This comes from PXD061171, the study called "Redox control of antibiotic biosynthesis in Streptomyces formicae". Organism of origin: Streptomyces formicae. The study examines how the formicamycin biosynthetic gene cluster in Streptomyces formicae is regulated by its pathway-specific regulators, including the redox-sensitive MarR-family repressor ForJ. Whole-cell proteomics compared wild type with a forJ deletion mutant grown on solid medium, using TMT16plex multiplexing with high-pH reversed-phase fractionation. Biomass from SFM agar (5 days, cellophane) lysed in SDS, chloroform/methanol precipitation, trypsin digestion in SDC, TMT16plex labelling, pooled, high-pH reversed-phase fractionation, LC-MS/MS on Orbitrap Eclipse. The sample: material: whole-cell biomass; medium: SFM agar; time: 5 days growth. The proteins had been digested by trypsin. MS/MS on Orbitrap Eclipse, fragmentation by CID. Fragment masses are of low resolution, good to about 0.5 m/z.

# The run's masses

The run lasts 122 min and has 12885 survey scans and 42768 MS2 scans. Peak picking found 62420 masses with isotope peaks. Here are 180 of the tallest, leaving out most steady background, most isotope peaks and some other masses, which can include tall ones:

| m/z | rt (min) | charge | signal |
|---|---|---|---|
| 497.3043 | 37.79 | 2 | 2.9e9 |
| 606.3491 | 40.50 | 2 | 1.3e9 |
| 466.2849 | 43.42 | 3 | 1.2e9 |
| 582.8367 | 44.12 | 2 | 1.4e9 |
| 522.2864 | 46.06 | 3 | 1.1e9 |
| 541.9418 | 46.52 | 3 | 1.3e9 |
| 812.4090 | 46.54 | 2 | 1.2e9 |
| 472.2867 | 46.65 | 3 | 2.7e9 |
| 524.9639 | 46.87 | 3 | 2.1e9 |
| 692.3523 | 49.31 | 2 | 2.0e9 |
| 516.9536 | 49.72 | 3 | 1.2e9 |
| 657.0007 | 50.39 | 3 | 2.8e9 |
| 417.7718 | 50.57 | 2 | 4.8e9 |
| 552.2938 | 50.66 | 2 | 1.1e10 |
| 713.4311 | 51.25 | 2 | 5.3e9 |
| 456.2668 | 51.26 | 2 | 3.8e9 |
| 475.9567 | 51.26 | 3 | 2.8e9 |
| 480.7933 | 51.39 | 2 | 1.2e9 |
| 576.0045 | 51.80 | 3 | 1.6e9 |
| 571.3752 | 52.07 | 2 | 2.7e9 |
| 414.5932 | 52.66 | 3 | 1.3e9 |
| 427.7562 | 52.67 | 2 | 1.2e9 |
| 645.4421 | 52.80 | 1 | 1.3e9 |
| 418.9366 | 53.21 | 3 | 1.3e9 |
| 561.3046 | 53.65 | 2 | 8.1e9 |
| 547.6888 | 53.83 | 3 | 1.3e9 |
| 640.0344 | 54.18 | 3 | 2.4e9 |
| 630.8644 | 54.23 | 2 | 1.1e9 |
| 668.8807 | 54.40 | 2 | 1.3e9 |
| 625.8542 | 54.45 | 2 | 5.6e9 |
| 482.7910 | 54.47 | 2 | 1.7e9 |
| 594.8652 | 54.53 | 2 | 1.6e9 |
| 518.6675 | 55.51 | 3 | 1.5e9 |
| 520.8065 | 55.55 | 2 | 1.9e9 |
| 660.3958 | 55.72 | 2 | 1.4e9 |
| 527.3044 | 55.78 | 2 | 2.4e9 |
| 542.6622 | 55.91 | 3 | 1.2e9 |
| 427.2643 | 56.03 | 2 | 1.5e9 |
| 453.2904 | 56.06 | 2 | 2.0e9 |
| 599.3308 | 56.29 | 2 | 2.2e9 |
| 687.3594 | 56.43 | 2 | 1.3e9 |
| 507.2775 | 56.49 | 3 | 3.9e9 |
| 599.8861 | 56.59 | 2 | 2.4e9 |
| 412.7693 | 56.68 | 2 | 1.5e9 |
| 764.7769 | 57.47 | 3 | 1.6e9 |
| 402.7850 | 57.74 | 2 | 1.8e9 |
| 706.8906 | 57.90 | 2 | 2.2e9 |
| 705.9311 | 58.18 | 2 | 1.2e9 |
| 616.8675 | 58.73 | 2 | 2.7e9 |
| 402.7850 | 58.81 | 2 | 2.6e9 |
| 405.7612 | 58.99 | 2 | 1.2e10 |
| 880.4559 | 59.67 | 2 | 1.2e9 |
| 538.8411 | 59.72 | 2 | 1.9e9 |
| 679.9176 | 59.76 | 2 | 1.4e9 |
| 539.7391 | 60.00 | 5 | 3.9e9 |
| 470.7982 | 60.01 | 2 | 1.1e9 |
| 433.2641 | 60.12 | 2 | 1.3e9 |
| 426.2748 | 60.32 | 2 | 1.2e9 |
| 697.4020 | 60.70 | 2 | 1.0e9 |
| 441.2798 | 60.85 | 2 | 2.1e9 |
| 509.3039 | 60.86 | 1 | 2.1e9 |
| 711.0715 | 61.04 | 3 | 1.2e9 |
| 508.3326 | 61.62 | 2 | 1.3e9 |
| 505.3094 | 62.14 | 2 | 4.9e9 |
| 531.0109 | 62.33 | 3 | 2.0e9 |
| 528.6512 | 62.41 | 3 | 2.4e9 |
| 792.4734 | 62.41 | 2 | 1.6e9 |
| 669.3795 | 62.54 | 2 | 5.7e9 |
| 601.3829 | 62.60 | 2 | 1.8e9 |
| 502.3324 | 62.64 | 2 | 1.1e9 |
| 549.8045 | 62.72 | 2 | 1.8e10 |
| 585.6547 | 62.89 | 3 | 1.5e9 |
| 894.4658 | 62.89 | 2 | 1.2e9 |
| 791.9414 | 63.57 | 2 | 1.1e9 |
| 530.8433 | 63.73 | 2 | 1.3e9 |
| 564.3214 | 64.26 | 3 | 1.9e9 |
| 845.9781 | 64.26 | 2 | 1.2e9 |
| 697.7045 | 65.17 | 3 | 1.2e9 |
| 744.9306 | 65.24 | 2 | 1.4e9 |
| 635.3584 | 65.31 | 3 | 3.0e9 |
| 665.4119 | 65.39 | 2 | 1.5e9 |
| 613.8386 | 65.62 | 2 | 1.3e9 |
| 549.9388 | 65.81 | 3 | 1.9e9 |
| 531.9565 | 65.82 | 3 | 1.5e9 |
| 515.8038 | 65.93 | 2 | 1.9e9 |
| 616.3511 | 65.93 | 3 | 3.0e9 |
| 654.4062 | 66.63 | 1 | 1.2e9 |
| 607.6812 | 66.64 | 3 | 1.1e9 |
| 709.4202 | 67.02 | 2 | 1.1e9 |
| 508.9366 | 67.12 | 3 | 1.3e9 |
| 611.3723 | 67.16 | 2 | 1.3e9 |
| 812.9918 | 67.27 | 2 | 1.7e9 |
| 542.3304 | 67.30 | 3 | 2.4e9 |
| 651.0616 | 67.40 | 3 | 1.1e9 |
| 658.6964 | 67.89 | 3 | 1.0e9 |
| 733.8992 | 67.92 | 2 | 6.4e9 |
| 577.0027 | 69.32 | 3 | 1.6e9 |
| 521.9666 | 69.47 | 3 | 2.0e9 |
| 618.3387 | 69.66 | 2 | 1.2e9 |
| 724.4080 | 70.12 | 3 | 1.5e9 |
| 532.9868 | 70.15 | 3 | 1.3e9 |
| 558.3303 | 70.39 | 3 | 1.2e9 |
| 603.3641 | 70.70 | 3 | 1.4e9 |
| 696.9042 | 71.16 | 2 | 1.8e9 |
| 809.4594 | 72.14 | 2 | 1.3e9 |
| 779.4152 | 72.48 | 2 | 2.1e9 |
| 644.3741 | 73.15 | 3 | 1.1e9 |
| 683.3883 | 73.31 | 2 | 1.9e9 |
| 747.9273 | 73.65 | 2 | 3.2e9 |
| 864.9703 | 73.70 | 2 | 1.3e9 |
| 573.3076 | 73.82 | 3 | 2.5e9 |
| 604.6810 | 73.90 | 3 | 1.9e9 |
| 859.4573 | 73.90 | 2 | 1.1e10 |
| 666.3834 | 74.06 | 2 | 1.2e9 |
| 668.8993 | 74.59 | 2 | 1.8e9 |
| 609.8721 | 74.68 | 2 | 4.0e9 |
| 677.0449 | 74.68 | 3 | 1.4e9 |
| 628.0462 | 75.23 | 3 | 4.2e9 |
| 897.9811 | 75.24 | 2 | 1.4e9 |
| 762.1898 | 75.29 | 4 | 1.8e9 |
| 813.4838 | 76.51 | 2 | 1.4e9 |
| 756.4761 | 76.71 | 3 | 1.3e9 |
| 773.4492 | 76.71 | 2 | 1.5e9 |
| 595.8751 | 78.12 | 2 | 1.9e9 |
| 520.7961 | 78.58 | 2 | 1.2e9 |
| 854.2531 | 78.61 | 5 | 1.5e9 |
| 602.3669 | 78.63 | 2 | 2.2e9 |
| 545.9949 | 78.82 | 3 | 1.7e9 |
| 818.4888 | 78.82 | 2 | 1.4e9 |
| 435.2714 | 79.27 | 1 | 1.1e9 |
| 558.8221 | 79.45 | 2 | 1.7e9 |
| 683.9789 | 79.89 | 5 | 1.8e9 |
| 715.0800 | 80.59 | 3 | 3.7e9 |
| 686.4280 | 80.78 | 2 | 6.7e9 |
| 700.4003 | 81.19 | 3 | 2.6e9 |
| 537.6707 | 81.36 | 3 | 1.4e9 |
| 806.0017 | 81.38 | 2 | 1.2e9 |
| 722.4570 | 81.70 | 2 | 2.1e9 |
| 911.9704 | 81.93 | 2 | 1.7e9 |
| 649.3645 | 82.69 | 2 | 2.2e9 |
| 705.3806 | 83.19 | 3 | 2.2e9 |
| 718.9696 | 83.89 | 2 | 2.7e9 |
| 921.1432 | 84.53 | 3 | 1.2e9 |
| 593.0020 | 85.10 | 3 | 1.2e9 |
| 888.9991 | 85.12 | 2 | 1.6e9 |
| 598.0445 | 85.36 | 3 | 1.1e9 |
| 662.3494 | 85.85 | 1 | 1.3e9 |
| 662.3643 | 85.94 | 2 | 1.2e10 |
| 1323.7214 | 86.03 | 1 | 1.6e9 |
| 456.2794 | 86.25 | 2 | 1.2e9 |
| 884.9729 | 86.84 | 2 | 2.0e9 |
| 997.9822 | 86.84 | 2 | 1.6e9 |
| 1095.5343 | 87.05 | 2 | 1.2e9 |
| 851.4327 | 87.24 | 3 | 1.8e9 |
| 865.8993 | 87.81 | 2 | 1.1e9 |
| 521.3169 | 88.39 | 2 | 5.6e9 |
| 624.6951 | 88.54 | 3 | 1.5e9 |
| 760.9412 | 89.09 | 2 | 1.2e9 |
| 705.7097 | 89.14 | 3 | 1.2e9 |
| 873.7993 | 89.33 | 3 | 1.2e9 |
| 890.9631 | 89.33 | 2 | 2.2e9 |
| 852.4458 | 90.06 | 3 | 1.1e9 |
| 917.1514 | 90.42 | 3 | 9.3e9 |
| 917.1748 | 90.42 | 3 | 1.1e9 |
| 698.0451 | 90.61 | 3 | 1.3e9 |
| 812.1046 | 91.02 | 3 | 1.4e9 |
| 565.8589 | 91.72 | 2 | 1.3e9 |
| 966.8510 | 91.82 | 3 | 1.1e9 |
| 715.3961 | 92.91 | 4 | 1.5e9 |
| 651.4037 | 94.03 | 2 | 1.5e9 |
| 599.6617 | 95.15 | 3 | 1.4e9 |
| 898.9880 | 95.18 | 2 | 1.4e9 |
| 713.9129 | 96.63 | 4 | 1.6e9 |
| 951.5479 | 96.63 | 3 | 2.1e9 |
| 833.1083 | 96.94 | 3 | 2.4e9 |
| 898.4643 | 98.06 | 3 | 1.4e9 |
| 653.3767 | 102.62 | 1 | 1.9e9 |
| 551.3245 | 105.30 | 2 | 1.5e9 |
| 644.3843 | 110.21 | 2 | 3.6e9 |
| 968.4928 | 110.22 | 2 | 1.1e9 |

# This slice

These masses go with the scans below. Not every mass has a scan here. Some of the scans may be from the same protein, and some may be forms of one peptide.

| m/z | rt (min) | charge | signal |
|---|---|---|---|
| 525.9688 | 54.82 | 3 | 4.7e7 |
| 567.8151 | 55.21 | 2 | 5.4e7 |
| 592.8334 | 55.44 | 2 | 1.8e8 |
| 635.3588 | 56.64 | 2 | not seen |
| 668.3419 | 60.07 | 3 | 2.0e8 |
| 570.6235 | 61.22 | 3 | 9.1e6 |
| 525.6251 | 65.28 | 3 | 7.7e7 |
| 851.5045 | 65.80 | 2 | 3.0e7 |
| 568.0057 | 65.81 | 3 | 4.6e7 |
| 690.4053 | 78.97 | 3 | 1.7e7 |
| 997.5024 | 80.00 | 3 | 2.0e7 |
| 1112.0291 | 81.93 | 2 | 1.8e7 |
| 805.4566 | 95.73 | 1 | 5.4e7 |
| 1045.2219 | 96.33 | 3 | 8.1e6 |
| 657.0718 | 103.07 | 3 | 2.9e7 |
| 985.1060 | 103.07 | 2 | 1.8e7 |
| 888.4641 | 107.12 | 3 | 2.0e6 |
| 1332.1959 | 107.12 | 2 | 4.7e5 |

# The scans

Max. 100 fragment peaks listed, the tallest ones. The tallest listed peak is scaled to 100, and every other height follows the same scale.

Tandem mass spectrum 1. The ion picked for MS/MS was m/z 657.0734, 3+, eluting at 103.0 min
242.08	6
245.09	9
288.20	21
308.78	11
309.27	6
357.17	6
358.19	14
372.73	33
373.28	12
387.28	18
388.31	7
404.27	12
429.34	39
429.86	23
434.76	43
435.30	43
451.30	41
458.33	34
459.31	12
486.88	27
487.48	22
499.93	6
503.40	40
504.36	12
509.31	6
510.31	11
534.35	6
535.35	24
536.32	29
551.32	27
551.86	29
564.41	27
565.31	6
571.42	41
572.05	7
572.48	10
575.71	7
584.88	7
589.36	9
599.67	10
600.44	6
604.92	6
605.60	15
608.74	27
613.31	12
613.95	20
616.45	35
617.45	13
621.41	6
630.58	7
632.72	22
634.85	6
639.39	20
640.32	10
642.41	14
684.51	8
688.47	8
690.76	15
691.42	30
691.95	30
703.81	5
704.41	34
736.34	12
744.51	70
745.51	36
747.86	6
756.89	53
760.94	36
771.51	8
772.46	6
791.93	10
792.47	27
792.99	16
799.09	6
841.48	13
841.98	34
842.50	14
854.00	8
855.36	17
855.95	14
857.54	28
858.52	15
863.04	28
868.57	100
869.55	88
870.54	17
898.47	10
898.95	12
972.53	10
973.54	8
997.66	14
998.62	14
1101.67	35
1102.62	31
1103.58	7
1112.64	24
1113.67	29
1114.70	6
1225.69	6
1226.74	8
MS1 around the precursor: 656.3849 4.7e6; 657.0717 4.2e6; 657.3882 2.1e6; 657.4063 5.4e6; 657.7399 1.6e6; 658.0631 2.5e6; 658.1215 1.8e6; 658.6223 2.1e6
Rank 1: (+304.21)-VVLQLDEPSLIAVLR
Reliability: high, 99%
Annotated peaks: 288.20 [y2+] | 387.28 [y3+] | 388.31 [y3+ isotope] | 404.27 [b1+] | 434.76 [y8++] | 458.33 [y4+] | 459.31 [y4+ isotope] | 503.40 [b2+] | 504.36 [b2+ isotope] | 551.32 [b7++] | 571.42 [y5+] | 613.31 [y11++] | 616.45 [b3+] | 617.45 [b3+ isotope] | 684.51 [y6+] | 744.51 [b4+] | 745.51 [b4+ isotope] | 756.89 [b11++] | 771.51 [y7+] | 792.47 [b12++] | 841.98 [b13++] | 857.54 [b5+] | 858.52 [b5+ isotope] | 868.57 [y8+] | 972.53 [b6+] | 997.66 [y9+] | 1101.67 [b7+] | 1102.62 [b7+ isotope] | 1112.64 [y10+] | 1225.69 [y11+]

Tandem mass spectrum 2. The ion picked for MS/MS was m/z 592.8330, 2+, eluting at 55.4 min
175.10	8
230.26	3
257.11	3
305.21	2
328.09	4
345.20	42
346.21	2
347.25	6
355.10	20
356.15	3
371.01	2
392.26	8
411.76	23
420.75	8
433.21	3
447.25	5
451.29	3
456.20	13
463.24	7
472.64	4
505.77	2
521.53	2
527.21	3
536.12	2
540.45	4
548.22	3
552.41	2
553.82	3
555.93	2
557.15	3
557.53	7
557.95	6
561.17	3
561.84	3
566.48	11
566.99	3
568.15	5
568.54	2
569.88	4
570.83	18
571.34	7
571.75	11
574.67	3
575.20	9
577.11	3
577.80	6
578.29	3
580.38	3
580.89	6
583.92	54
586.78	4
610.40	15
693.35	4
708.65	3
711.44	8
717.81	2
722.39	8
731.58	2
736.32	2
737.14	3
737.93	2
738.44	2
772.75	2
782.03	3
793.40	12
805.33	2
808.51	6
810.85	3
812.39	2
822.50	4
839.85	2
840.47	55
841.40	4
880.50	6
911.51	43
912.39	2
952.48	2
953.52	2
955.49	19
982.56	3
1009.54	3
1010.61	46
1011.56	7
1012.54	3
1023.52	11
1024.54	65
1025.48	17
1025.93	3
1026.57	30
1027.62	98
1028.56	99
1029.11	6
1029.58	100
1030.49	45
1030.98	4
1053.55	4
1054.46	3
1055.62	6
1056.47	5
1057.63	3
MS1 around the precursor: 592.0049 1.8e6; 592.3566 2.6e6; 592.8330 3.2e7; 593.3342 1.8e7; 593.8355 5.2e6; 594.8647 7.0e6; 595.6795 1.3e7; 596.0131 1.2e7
Rank 1: (+304.21)-SAFTEAVR
Reliability: high, 99%
Annotated peaks: 175.10 [y1+] | 345.20 [y3+] | 392.26 [b1+] | 456.20 [y4-H2O+] | 463.24 [b2+] | 575.20 [y5+] | 583.92 [parent-H2O++] | 610.40 [b3+] | 693.35 [b4-H2O+] | 711.44 [b4+] | 722.39 [y6+] | 793.40 [y7+] | 822.50 [b5-H2O+] | 840.47 [b5+] | 841.40 [b5+ isotope] | 911.51 [b6+] | 912.39 [b6+ isotope] | 1010.61 [b7+] | 1011.56 [b7+ isotope]

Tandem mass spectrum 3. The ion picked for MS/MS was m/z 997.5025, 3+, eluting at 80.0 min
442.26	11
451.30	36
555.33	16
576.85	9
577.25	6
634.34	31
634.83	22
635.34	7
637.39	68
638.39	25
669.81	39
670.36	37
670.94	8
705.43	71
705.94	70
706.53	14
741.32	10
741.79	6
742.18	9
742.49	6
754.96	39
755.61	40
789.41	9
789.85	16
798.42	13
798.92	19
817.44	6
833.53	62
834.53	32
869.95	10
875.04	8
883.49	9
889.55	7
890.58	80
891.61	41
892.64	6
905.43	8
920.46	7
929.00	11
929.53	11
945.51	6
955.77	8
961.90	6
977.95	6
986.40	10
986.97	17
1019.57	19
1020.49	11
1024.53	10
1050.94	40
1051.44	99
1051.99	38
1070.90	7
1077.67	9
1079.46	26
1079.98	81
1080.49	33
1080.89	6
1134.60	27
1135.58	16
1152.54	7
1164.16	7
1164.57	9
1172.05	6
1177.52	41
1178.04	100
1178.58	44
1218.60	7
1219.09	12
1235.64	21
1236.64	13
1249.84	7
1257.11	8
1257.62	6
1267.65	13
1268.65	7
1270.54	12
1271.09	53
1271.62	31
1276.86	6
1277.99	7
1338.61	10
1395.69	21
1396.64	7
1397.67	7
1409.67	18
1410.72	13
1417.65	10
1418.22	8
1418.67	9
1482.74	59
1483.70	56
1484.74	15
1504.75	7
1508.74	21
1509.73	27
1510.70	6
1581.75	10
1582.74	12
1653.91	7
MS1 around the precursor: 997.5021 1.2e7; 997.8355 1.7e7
Rank 1: (+304.21)-HLPDAWQDAAVSC(+57.02)TDEGPVWK(+304.21)
Reliability: high, 99%
Annotated peaks: 442.26 [b1+] | 451.30 [y1+] | 555.33 [b2+] | 576.85 [b7++] | 634.34 [b8++ or b3-H2O+] | 637.39 [y2+] | 638.39 [y2+ isotope] | 669.81 [b9++] | 705.43 [b10++] | 741.79 [y10++] | 754.96 [b11++] | 789.41 [b12-H2O++] | 798.42 [b12++] | 833.53 [y4+] | 834.53 [y4+ isotope] | 890.58 [y5+] | 891.61 [y5+ isotope] | 929.00 [b14++] | 986.40 [b15++] | 1019.57 [y6+] | 1020.49 [y6+ isotope] | 1024.53 [b6+] | 1051.44 [b16++] | 1079.98 [b17++] | 1134.60 [y7+] | 1152.54 [b7+] | 1178.04 [b19++] | 1235.64 [y8+] | 1236.64 [y8+ isotope] | 1267.65 [b8+] | 1268.65 [b8+ isotope] | 1271.09 [b20++] | 1338.61 [b9+] | 1395.69 [y9+] | 1396.64 [y9+ isotope] | 1409.67 [b10+] | 1410.72 [b10+ isotope] | 1482.74 [y10+] | 1483.70 [y10+ isotope] | 1508.74 [b11+] | 1581.75 [y11+]

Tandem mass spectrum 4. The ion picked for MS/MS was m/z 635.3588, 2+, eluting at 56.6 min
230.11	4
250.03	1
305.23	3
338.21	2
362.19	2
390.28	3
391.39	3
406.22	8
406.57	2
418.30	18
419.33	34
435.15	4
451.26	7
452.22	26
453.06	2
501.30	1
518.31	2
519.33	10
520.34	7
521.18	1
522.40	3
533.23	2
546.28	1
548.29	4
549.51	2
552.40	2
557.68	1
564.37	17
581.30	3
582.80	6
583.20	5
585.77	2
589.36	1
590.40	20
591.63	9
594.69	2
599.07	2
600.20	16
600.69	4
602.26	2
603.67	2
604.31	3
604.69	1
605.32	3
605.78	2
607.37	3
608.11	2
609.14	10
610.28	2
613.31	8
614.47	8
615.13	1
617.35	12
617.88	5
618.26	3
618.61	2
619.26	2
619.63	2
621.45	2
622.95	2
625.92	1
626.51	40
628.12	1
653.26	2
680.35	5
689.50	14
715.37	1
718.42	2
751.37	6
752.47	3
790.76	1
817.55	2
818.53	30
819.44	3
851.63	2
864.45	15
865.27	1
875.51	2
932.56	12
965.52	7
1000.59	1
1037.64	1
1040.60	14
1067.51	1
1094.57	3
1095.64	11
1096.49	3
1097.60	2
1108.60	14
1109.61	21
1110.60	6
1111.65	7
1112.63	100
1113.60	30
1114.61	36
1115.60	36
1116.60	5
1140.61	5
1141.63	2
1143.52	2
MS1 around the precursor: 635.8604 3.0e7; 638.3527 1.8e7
Rank 1: (+304.21)-TLAVENYR
Reliability: high, 99%
Annotated peaks: 406.22 [b1+] | 435.15 [y3-NH3+] | 452.22 [y3+] | 453.06 [y3+ isotope] | 519.33 [b2+] | 581.30 [y4+] | 590.40 [b3+] | 626.51 [parent-H2O++] | 680.35 [y5+] | 689.50 [b4+] | 751.37 [y6+] | 752.47 [y6+ isotope] | 818.53 [b5+] | 819.44 [b5+ isotope] | 864.45 [y7+] | 865.27 [y7+ isotope] | 932.56 [b6+] | 1095.64 [b7+] | 1096.49 [b7+ isotope]

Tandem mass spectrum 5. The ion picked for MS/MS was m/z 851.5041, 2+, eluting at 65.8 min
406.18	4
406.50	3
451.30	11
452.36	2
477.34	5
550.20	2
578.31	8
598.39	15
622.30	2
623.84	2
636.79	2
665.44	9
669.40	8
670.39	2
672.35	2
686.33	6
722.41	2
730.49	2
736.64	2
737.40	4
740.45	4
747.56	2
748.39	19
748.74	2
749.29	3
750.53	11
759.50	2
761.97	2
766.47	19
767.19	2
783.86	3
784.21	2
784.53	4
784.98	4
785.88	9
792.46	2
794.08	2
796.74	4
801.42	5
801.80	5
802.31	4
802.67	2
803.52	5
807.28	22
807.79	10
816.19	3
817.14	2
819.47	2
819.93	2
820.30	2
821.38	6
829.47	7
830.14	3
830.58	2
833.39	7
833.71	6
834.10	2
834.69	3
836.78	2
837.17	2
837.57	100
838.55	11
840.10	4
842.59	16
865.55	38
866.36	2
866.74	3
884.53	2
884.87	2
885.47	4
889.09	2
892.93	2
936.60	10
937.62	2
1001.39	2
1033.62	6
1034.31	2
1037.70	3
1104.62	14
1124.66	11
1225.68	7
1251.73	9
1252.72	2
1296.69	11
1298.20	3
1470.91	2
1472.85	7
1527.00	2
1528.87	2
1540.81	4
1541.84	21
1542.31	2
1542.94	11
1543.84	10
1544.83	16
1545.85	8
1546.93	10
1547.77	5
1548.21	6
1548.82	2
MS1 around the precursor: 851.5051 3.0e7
Rank 1: (+304.21)-TATSTVPAAFK(+304.21)
Reliability: high, 99%
Annotated peaks: 406.18 [b1+] | 451.30 [y1+] | 452.36 [y1+ isotope] | 477.34 [b2+] | 578.31 [b3+] | 598.39 [y2+] | 665.44 [b4+] | 669.40 [y3+] | 670.39 [y3+ isotope] | 722.41 [y4-H2O+] | 740.45 [y4+] | 748.39 [b5-H2O+] | 766.47 [b5+] | 837.57 [y5+] | 838.55 [y5+ isotope] | 842.59 [parent-H2O++] | 865.55 [b6+] | 866.36 [b6+ isotope] | 936.60 [y6+] | 937.62 [y6+ isotope] | 1033.62 [b8+] | 1037.70 [y7+] | 1104.62 [b9+] | 1124.66 [y8+] | 1225.68 [y9+] | 1251.73 [b10+] | 1252.72 [b10+ isotope] | 1296.69 [y10+]

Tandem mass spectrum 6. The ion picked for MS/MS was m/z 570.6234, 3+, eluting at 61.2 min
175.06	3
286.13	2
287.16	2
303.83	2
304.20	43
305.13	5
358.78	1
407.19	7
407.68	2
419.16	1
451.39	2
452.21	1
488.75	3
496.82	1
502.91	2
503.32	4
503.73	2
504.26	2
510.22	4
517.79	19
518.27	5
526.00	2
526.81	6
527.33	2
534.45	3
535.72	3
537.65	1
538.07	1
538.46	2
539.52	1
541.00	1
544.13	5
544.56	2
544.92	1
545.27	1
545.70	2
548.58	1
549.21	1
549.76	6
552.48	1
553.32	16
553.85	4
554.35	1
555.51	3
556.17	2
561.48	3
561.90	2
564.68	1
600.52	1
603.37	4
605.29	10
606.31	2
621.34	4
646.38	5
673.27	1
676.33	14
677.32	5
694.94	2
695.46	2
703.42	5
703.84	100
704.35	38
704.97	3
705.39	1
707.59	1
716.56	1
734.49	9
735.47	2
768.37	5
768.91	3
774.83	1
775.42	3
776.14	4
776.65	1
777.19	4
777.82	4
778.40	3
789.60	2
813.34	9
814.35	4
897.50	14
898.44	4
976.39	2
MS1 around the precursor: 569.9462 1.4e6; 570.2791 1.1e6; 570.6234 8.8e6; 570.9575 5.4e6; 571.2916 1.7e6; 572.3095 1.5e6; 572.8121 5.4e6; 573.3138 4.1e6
Rank 1: (+304.21)-TGASLYHAWDER
Reliability: high, 99%
Annotated peaks: 175.06 [y1+] | 304.20 [y2+] | 407.19 [y6++] | 488.75 [y7++] | 517.79 [b7++] | 534.45 [b3+] | 553.32 [b8++] | 603.37 [b4-H2O+] | 605.29 [y4+] | 606.31 [y4+ isotope] | 621.34 [b4+] | 646.38 [b9++] | 676.33 [y5+] | 677.32 [y5+ isotope] | 703.84 [b10++] | 734.49 [b5+] | 735.47 [b5+ isotope] | 768.37 [b11++] | 813.34 [y6+] | 814.35 [y6+ isotope] | 897.50 [b6+] | 898.44 [b6+ isotope] | 976.39 [y7+]

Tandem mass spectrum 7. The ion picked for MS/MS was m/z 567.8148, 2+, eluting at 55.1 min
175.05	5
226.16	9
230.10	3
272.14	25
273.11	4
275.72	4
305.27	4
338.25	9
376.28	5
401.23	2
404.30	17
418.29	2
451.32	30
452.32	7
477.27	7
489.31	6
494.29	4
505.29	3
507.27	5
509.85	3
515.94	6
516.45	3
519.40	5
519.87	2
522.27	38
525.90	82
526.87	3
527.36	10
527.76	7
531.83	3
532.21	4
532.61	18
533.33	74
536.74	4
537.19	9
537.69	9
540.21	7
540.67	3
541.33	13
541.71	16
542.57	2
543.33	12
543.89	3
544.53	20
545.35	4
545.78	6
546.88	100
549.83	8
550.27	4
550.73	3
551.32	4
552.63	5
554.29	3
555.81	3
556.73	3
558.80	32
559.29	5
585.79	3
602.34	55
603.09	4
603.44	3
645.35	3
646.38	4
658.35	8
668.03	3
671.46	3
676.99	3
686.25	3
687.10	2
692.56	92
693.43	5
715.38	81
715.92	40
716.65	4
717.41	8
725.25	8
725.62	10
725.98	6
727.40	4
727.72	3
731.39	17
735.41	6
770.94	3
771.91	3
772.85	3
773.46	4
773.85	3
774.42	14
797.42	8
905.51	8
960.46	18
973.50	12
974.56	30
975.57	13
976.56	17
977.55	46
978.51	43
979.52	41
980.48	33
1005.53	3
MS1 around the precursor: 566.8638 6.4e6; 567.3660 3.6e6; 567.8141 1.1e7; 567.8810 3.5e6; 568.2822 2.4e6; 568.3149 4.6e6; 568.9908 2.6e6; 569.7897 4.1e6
Rank 1: (+304.21)-VEPSGWR
Reliability: fairly high, 90%
Annotated peaks: 175.05 [y1+] | 376.28 [a1+] | 401.23 [y3-NH3+] | 404.30 [b1+] | 418.29 [y3+] | 533.33 [b2+] | 558.80 [parent-H2O++] | 602.34 [y5+] | 717.41 [b4+] | 731.39 [y6+] | 774.42 [b5+] | 960.46 [b6+]

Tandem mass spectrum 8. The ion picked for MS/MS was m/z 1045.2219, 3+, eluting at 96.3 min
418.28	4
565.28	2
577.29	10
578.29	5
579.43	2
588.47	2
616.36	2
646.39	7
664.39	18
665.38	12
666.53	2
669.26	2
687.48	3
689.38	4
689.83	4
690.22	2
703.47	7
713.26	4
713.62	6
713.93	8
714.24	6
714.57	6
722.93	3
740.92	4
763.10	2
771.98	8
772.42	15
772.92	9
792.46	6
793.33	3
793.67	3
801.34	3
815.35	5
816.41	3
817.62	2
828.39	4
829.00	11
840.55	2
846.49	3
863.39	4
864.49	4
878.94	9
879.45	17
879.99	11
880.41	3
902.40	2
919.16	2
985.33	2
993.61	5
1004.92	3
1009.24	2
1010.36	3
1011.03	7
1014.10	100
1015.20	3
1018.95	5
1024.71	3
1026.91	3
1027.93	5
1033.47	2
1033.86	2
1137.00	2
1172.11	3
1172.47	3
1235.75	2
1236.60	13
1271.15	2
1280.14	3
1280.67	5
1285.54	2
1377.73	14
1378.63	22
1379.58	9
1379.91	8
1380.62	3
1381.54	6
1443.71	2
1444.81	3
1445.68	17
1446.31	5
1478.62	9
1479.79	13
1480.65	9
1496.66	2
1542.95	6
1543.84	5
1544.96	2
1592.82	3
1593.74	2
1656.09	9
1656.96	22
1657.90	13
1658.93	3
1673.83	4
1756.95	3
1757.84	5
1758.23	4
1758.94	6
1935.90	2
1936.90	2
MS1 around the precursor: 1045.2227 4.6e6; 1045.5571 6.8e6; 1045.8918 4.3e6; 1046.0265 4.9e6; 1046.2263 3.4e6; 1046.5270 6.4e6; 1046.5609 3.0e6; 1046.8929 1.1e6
Rank 1: (+304.21)-LGLDPGSLAESVVITPSC(+57.02)GLAGASPAYAR
Reliability: fairly high, 90%
Annotated peaks: 418.28 [b1+] | 577.29 [y5+] | 578.29 [y5+ isotope] | 588.47 [b3+] | 646.39 [y6-H2O+] | 664.39 [y6+] | 689.38 [y14++] | 703.47 [b4+] | 771.98 [b13++] | 792.46 [y8+] | 793.33 [y8+ isotope] | 863.39 [y9+] | 879.45 [b15++] | 1033.47 [y11+] | 1235.75 [b23++] | 1280.67 [y13+] | 1377.73 [y14+] | 1443.71 [b12+] | 1444.81 [b27++] | 1478.62 [y15+] | 1542.95 [b13+] | 1543.84 [b13+ isotope] | 1656.09 [b14+] | 1756.95 [b15+]

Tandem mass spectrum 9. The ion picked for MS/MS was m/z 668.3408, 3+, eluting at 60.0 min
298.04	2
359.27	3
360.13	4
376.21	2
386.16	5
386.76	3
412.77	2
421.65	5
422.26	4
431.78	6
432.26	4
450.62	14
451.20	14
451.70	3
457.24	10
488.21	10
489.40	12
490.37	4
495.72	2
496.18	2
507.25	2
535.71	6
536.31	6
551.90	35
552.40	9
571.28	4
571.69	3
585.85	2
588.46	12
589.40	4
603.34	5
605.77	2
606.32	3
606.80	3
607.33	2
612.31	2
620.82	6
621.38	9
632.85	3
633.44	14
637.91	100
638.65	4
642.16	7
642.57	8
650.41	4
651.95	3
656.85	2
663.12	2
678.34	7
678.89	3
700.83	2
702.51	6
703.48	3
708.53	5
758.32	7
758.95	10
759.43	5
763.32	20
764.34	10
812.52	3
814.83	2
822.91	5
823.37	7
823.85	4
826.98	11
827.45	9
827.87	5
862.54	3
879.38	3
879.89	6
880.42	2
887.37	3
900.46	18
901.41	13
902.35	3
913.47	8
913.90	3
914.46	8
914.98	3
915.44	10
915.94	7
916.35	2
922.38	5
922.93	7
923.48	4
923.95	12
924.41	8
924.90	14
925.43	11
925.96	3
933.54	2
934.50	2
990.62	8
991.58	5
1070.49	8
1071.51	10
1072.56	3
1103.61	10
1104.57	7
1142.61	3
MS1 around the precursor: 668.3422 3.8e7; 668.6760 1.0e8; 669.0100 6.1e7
Rank 1: (+304.21)-ALVNC(+57.02)AGLHC(+57.02)DEIAR
Reliability: high, 99%
Annotated peaks: 359.27 [y3+] | 376.21 [b1+] | 451.20 [y7++] | 488.21 [y4+] | 489.40 [b2+] | 490.37 [b2+ isotope] | 507.25 [y8++] | 551.90 [b8++] | 588.46 [b3+] | 589.40 [b3+ isotope] | 603.34 [y5+] | 702.51 [b4+] | 703.48 [b4+ isotope] | 763.32 [y6+] | 764.34 [y6+ isotope] | 862.54 [b5+] | 900.46 [y7+] | 901.41 [y7+ isotope] | 914.98 [b14++] | 933.54 [b6+] | 990.62 [b7+] | 991.58 [b7+ isotope] | 1070.49 [y9+] | 1103.61 [b8+] | 1104.57 [b8+ isotope]

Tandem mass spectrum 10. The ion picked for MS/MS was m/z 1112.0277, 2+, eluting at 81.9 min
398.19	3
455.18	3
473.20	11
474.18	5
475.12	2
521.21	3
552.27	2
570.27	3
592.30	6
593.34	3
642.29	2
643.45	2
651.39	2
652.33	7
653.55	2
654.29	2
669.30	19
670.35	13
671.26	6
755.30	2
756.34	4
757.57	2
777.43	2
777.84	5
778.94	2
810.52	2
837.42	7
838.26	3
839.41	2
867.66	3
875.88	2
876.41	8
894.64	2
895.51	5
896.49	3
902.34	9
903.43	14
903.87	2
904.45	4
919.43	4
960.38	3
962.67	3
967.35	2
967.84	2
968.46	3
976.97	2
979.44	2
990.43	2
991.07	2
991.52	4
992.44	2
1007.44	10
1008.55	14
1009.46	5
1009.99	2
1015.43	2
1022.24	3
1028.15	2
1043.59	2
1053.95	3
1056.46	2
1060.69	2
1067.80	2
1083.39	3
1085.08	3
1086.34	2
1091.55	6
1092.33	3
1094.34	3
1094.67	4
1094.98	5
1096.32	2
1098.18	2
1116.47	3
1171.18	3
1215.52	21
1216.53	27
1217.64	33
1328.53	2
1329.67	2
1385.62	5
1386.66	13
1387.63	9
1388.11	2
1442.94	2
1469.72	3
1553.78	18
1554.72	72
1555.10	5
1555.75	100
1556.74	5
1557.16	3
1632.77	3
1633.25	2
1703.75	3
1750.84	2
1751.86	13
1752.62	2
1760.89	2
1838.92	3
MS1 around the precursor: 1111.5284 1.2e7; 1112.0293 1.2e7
Rank 1: no confident match

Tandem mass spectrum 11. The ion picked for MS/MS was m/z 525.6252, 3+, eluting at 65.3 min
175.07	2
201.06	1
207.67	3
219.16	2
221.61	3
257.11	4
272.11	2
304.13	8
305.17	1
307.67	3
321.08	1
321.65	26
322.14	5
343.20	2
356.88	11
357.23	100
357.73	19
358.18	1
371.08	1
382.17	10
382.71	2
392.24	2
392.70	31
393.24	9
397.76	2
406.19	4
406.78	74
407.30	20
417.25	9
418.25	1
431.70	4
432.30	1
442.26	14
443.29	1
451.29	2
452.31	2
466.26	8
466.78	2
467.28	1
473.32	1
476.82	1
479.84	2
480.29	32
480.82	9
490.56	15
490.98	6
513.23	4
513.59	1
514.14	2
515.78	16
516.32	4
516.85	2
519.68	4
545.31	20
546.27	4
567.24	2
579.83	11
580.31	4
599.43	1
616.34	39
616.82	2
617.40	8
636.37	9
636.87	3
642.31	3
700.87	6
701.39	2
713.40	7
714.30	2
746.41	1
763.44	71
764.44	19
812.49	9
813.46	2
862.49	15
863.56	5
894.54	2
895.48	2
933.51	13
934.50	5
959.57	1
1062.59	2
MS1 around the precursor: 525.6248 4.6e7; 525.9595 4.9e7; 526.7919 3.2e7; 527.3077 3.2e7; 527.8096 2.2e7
Rank 1: (+304.21)-HAEAVFAQLER
Reliability: high, 99%
Annotated peaks: 175.07 [y1+] | 221.61 [b1++] | 257.11 [b2++] | 304.13 [y2+] | 321.65 [b3++] | 357.23 [b4++] | 382.17 [y6++] | 406.78 [b5++] | 417.25 [y3+] | 418.25 [y3+ isotope] | 431.70 [y7++] | 442.26 [b1+] | 443.29 [b1+ isotope] | 480.29 [b6++] | 513.23 [b2+] | 515.78 [b7++] | 545.31 [y4+] | 546.27 [y4+ isotope] | 579.83 [b8++] | 616.34 [y5+] | 636.37 [b9++] | 642.31 [b3+] | 700.87 [b10++] | 713.40 [b4+] | 714.30 [b4+ isotope] | 763.44 [y6+] | 764.44 [y6+ isotope] | 812.49 [b5+] | 813.46 [b5+ isotope] | 862.49 [y7+] | 863.56 [y7+ isotope] | 933.51 [y8+] | 934.50 [y8+ isotope] | 959.57 [b6+] | 1062.59 [y9+]

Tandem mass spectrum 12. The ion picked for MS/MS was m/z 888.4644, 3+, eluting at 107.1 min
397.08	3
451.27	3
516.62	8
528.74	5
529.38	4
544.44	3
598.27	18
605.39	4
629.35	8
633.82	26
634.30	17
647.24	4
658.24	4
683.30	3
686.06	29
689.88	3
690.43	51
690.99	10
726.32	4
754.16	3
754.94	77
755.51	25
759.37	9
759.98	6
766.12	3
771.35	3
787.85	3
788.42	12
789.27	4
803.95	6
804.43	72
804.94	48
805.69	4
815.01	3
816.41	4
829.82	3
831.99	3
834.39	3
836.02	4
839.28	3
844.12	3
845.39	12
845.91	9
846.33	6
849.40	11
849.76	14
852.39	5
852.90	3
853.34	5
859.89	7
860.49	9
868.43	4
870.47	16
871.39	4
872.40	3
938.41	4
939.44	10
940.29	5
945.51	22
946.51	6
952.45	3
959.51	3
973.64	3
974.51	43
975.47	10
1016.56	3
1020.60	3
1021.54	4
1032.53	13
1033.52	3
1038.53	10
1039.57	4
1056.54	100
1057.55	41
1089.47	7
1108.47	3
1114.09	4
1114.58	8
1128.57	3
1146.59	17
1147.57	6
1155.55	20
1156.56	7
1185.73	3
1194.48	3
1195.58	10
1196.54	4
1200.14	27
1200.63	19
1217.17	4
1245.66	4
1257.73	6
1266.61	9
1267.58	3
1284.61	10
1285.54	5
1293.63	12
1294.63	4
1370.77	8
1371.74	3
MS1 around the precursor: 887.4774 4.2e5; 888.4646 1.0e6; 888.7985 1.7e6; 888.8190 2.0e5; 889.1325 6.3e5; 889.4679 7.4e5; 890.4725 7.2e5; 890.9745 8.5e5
Rank 1: (+304.21)-LADLAGEPWIFGGSGPWSEITR
Reliability: fairly high, 90%
Annotated peaks: 605.39 [y5+] | 629.35 [b9++] | 686.06 [b10++] | 759.37 [b11++] | 816.41 [b13++] | 845.91 [y15++] | 870.47 [y7-H2O+] | 871.39 [y7-H2O+ isotope] | 945.51 [y8+] | 946.51 [y8+ isotope] | 974.51 [b7+] | 975.47 [b7+ isotope] | 1032.53 [y9+] | 1033.52 [y9+ isotope] | 1089.47 [y10+] | 1146.59 [y11+] | 1147.57 [y11+ isotope] | 1257.73 [b9+] | 1293.63 [y12+] | 1294.63 [y12+ isotope] | 1370.77 [b10+] | 1371.74 [b10+ isotope]

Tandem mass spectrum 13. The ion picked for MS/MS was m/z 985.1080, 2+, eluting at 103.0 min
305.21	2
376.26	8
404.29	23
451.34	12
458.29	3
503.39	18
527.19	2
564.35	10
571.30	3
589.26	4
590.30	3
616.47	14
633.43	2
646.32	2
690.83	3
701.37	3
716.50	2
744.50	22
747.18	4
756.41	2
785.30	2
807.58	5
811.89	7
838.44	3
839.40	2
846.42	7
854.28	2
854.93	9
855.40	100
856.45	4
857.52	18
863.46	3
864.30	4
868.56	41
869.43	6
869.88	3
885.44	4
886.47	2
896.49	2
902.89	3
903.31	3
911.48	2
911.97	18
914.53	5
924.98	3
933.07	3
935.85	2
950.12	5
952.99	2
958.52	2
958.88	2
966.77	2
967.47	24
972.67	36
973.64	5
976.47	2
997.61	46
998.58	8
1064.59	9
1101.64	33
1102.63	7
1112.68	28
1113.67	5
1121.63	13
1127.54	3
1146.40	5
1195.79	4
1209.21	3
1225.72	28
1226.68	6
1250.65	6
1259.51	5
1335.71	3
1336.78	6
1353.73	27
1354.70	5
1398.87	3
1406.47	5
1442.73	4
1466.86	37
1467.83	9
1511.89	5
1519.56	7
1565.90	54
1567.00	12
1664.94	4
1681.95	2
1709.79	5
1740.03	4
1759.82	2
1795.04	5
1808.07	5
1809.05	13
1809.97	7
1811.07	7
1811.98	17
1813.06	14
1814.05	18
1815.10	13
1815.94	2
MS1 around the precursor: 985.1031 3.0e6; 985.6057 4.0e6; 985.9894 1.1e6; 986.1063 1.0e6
The same neutral mass as scan 1, at another charge and at about the same time. Shared peaks include scan 1's b6+, b7+, y4+, y5+, y8+, y9+, y10+ and y11+.
Rank 1: (+304.21)-VVLQLDEPSLIAVLR
Reliability: high, 99%
Annotated peaks: 376.26 [a1+] | 404.29 [b1+] | 458.29 [y4+] | 503.39 [b2+] | 571.30 [y5+] | 616.47 [b3+] | 716.50 [a4+] | 744.50 [b4+] | 857.52 [b5+] | 868.56 [y8+] | 869.43 [y8+ isotope] | 972.67 [b6+] | 973.64 [b6+ isotope] | 997.61 [y9+] | 998.58 [y9+ isotope] | 1101.64 [b7+] | 1102.63 [b7+ isotope] | 1112.68 [y10+] | 1113.67 [y10+ isotope] | 1225.72 [y11+] | 1226.68 [y11+ isotope] | 1335.71 [y12-H2O+] | 1336.78 [y12-NH3+] | 1353.73 [y12+] | 1354.70 [y12+ isotope] | 1398.87 [b10+] | 1466.86 [y13+] | 1467.83 [y13+ isotope] | 1511.89 [b11+] | 1565.90 [y14+] | 1567.00 [y14+ isotope] | 1664.94 [b13-NH3+] | 1681.95 [b13+] | 1795.04 [b14+]

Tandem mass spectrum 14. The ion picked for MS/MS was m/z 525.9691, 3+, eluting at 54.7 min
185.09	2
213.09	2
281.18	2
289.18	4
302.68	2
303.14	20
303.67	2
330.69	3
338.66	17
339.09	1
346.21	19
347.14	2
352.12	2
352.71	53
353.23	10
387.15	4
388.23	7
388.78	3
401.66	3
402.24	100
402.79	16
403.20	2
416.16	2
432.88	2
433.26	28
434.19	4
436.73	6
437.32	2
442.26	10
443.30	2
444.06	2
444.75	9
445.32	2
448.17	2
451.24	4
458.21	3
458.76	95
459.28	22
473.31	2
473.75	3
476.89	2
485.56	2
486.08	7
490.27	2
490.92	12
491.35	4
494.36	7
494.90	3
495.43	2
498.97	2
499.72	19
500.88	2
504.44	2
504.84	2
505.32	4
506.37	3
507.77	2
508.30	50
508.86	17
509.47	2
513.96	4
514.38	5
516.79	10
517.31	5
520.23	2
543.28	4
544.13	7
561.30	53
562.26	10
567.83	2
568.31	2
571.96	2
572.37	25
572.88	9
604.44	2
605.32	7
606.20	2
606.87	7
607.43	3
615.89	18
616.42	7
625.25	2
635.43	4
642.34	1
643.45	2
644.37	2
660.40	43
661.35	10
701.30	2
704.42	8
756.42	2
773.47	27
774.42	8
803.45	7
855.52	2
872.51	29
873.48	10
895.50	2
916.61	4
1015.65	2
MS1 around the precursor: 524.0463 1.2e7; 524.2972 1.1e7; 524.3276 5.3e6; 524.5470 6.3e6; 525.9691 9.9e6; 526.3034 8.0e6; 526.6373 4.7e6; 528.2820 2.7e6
Rank 1: (+304.21)-HYVVLVQSGNR
Reliability: high, 99%
Annotated peaks: 289.18 [y2+] | 303.14 [b2++] | 330.69 [y6++] | 346.21 [y3+] | 352.71 [b3++] | 387.15 [y7++] | 402.24 [b4++] | 433.26 [y4+] | 434.19 [y4+ isotope] | 436.73 [y8++] | 442.26 [b1+] | 443.30 [b1+ isotope] | 458.76 [b5++] | 508.30 [b6++] | 543.28 [y5-H2O+] | 561.30 [y5+] | 562.26 [y5+ isotope] | 572.37 [b7++] | 605.32 [b2+] | 606.20 [b2+ isotope] | 615.89 [b8++] | 660.40 [y6+] | 661.35 [y6+ isotope] | 704.42 [b3+] | 773.47 [y7+] | 774.42 [y7+ isotope] | 803.45 [b4+] | 855.52 [y8-NH3+] | 872.51 [y8+] | 873.48 [y8+ isotope] | 916.61 [b5+] | 1015.65 [b6+]

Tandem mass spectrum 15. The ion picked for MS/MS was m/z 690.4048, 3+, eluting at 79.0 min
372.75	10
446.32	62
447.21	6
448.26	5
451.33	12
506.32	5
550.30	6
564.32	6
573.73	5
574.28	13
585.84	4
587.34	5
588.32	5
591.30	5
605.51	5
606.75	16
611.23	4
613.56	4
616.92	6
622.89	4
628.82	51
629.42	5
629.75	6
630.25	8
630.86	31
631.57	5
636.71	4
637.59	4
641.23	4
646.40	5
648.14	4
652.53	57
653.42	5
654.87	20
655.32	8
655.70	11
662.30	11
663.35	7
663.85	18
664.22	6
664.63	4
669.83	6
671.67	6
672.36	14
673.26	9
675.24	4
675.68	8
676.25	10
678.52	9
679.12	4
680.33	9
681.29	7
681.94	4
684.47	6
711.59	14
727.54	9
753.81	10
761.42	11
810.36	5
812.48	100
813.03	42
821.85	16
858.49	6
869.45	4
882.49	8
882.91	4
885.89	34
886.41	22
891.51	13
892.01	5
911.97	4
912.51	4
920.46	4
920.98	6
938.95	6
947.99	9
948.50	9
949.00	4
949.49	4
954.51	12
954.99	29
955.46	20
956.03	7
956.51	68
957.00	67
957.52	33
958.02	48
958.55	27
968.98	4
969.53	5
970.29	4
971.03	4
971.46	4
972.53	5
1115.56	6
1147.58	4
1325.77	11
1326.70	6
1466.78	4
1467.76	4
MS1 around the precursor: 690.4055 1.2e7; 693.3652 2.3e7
Rank 1: (+304.21)-GLLRPLGPAELSDGTLR
Reliability: fairly high, 95%
Annotated peaks: 372.75 [b4++] | 446.32 [y4+] | 447.21 [y4+ isotope] | 655.32 [b10++] | 663.85 [y13++] | 711.59 [b11++] | 727.54 [b4-NH3+] | 761.42 [y7+] | 812.48 [b13++] | 891.51 [b15++] | 947.99 [b16++] | 954.51 [b6+] | 1115.56 [y11+] | 1325.77 [y13+] | 1326.70 [y13+ isotope]

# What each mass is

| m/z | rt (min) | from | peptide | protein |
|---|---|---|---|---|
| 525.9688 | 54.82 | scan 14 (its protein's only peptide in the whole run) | (+304.21)-HYVVLVQSGNR | Putative DNA-binding protein (A0A291QAT3) (rests on one peptide) |
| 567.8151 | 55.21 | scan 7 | (+304.21)-VEPSGWR | Methionine synthase, vitamin-B12 independent, putative (A0A291QG38) |
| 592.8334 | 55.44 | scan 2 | (+304.21)-SAFTEAVR | L-2-hydroxyglutarate oxidase (A0A291QBP2) |
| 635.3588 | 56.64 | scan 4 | (+304.21)-TLAVENYR | Putative RecF protein (A0A291Q4L9) |
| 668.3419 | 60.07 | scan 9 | (+304.21)-ALVNC(+57.02)AGLHC(+57.02)DEIAR | L-2-hydroxyglutarate oxidase (A0A291QBP2) |
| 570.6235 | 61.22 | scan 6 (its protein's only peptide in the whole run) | (+304.21)-TGASLYHAWDER | N,N-dimethylformamidase beta subunit-like C-terminal domain-containing protein (A0A291QB33) (rests on one peptide) |
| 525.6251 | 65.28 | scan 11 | (+304.21)-HAEAVFAQLER | HTH lysR-type domain-containing protein (A0A291Q7V7) |
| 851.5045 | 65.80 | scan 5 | (+304.21)-TATSTVPAAFK(+304.21) | Putative septum site-determining protein (A0A291QF65) |
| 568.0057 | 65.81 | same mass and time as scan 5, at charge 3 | (+304.21)-TATSTVPAAFK(+304.21) | Putative septum site-determining protein (A0A291QF65) |
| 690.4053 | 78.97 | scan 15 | (+304.21)-GLLRPLGPAELSDGTLR | Putative RecF protein (A0A291Q4L9) |
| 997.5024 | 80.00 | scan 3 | (+304.21)-HLPDAWQDAAVSC(+57.02)TDEGPVWK(+304.21) | Putative septum site-determining protein (A0A291QF65) |
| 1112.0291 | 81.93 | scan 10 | unlabelled | - |
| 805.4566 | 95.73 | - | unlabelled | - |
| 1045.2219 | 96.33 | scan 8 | (+304.21)-LGLDPGSLAESVVITPSC(+57.02)GLAGASPAYAR | Methionine synthase, vitamin-B12 independent, putative (A0A291QG38) |
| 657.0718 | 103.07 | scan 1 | (+304.21)-VVLQLDEPSLIAVLR | Methionine synthase, vitamin-B12 independent, putative (A0A291QG38) |
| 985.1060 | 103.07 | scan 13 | (+304.21)-VVLQLDEPSLIAVLR | Methionine synthase, vitamin-B12 independent, putative (A0A291QG38) |
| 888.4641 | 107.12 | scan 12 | (+304.21)-LADLAGEPWIFGGSGPWSEITR | HTH lysR-type domain-containing protein (A0A291Q7V7) |
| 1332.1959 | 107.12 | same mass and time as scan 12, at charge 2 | (+304.21)-LADLAGEPWIFGGSGPWSEITR | HTH lysR-type domain-containing protein (A0A291Q7V7) |

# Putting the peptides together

- Scans 1, 7, 8 and 13: 3 peptides of Methionine synthase, vitamin-B12 independent, putative (KY5_5651, A0A291QG38). These scans cover residues 68-74, 164-178 and 290-318 of its 336 residues.
- Scans 2 and 9: 2 peptides of L-2-hydroxyglutarate oxidase (KY5_3857, A0A291QBP2). These scans cover residues 201-215 and 324-331 of its 404 residues.
- Scans 3 and 5: 2 peptides of Putative septum site-determining protein (KY5_5138, A0A291QF65). These scans cover residues 352-362 and 486-506 of its 541 residues.
- Scans 4 and 15: 2 peptides of Putative RecF protein (KY5_1621, A0A291Q4L9). These scans cover residues 4-11 and 264-280 of its 382 residues.
- Scans 11 and 12: 2 peptides of HTH lysR-type domain-containing protein (KY5_2783c, A0A291Q7V7). These scans cover residues 70-80 and 192-213 of its 303 residues.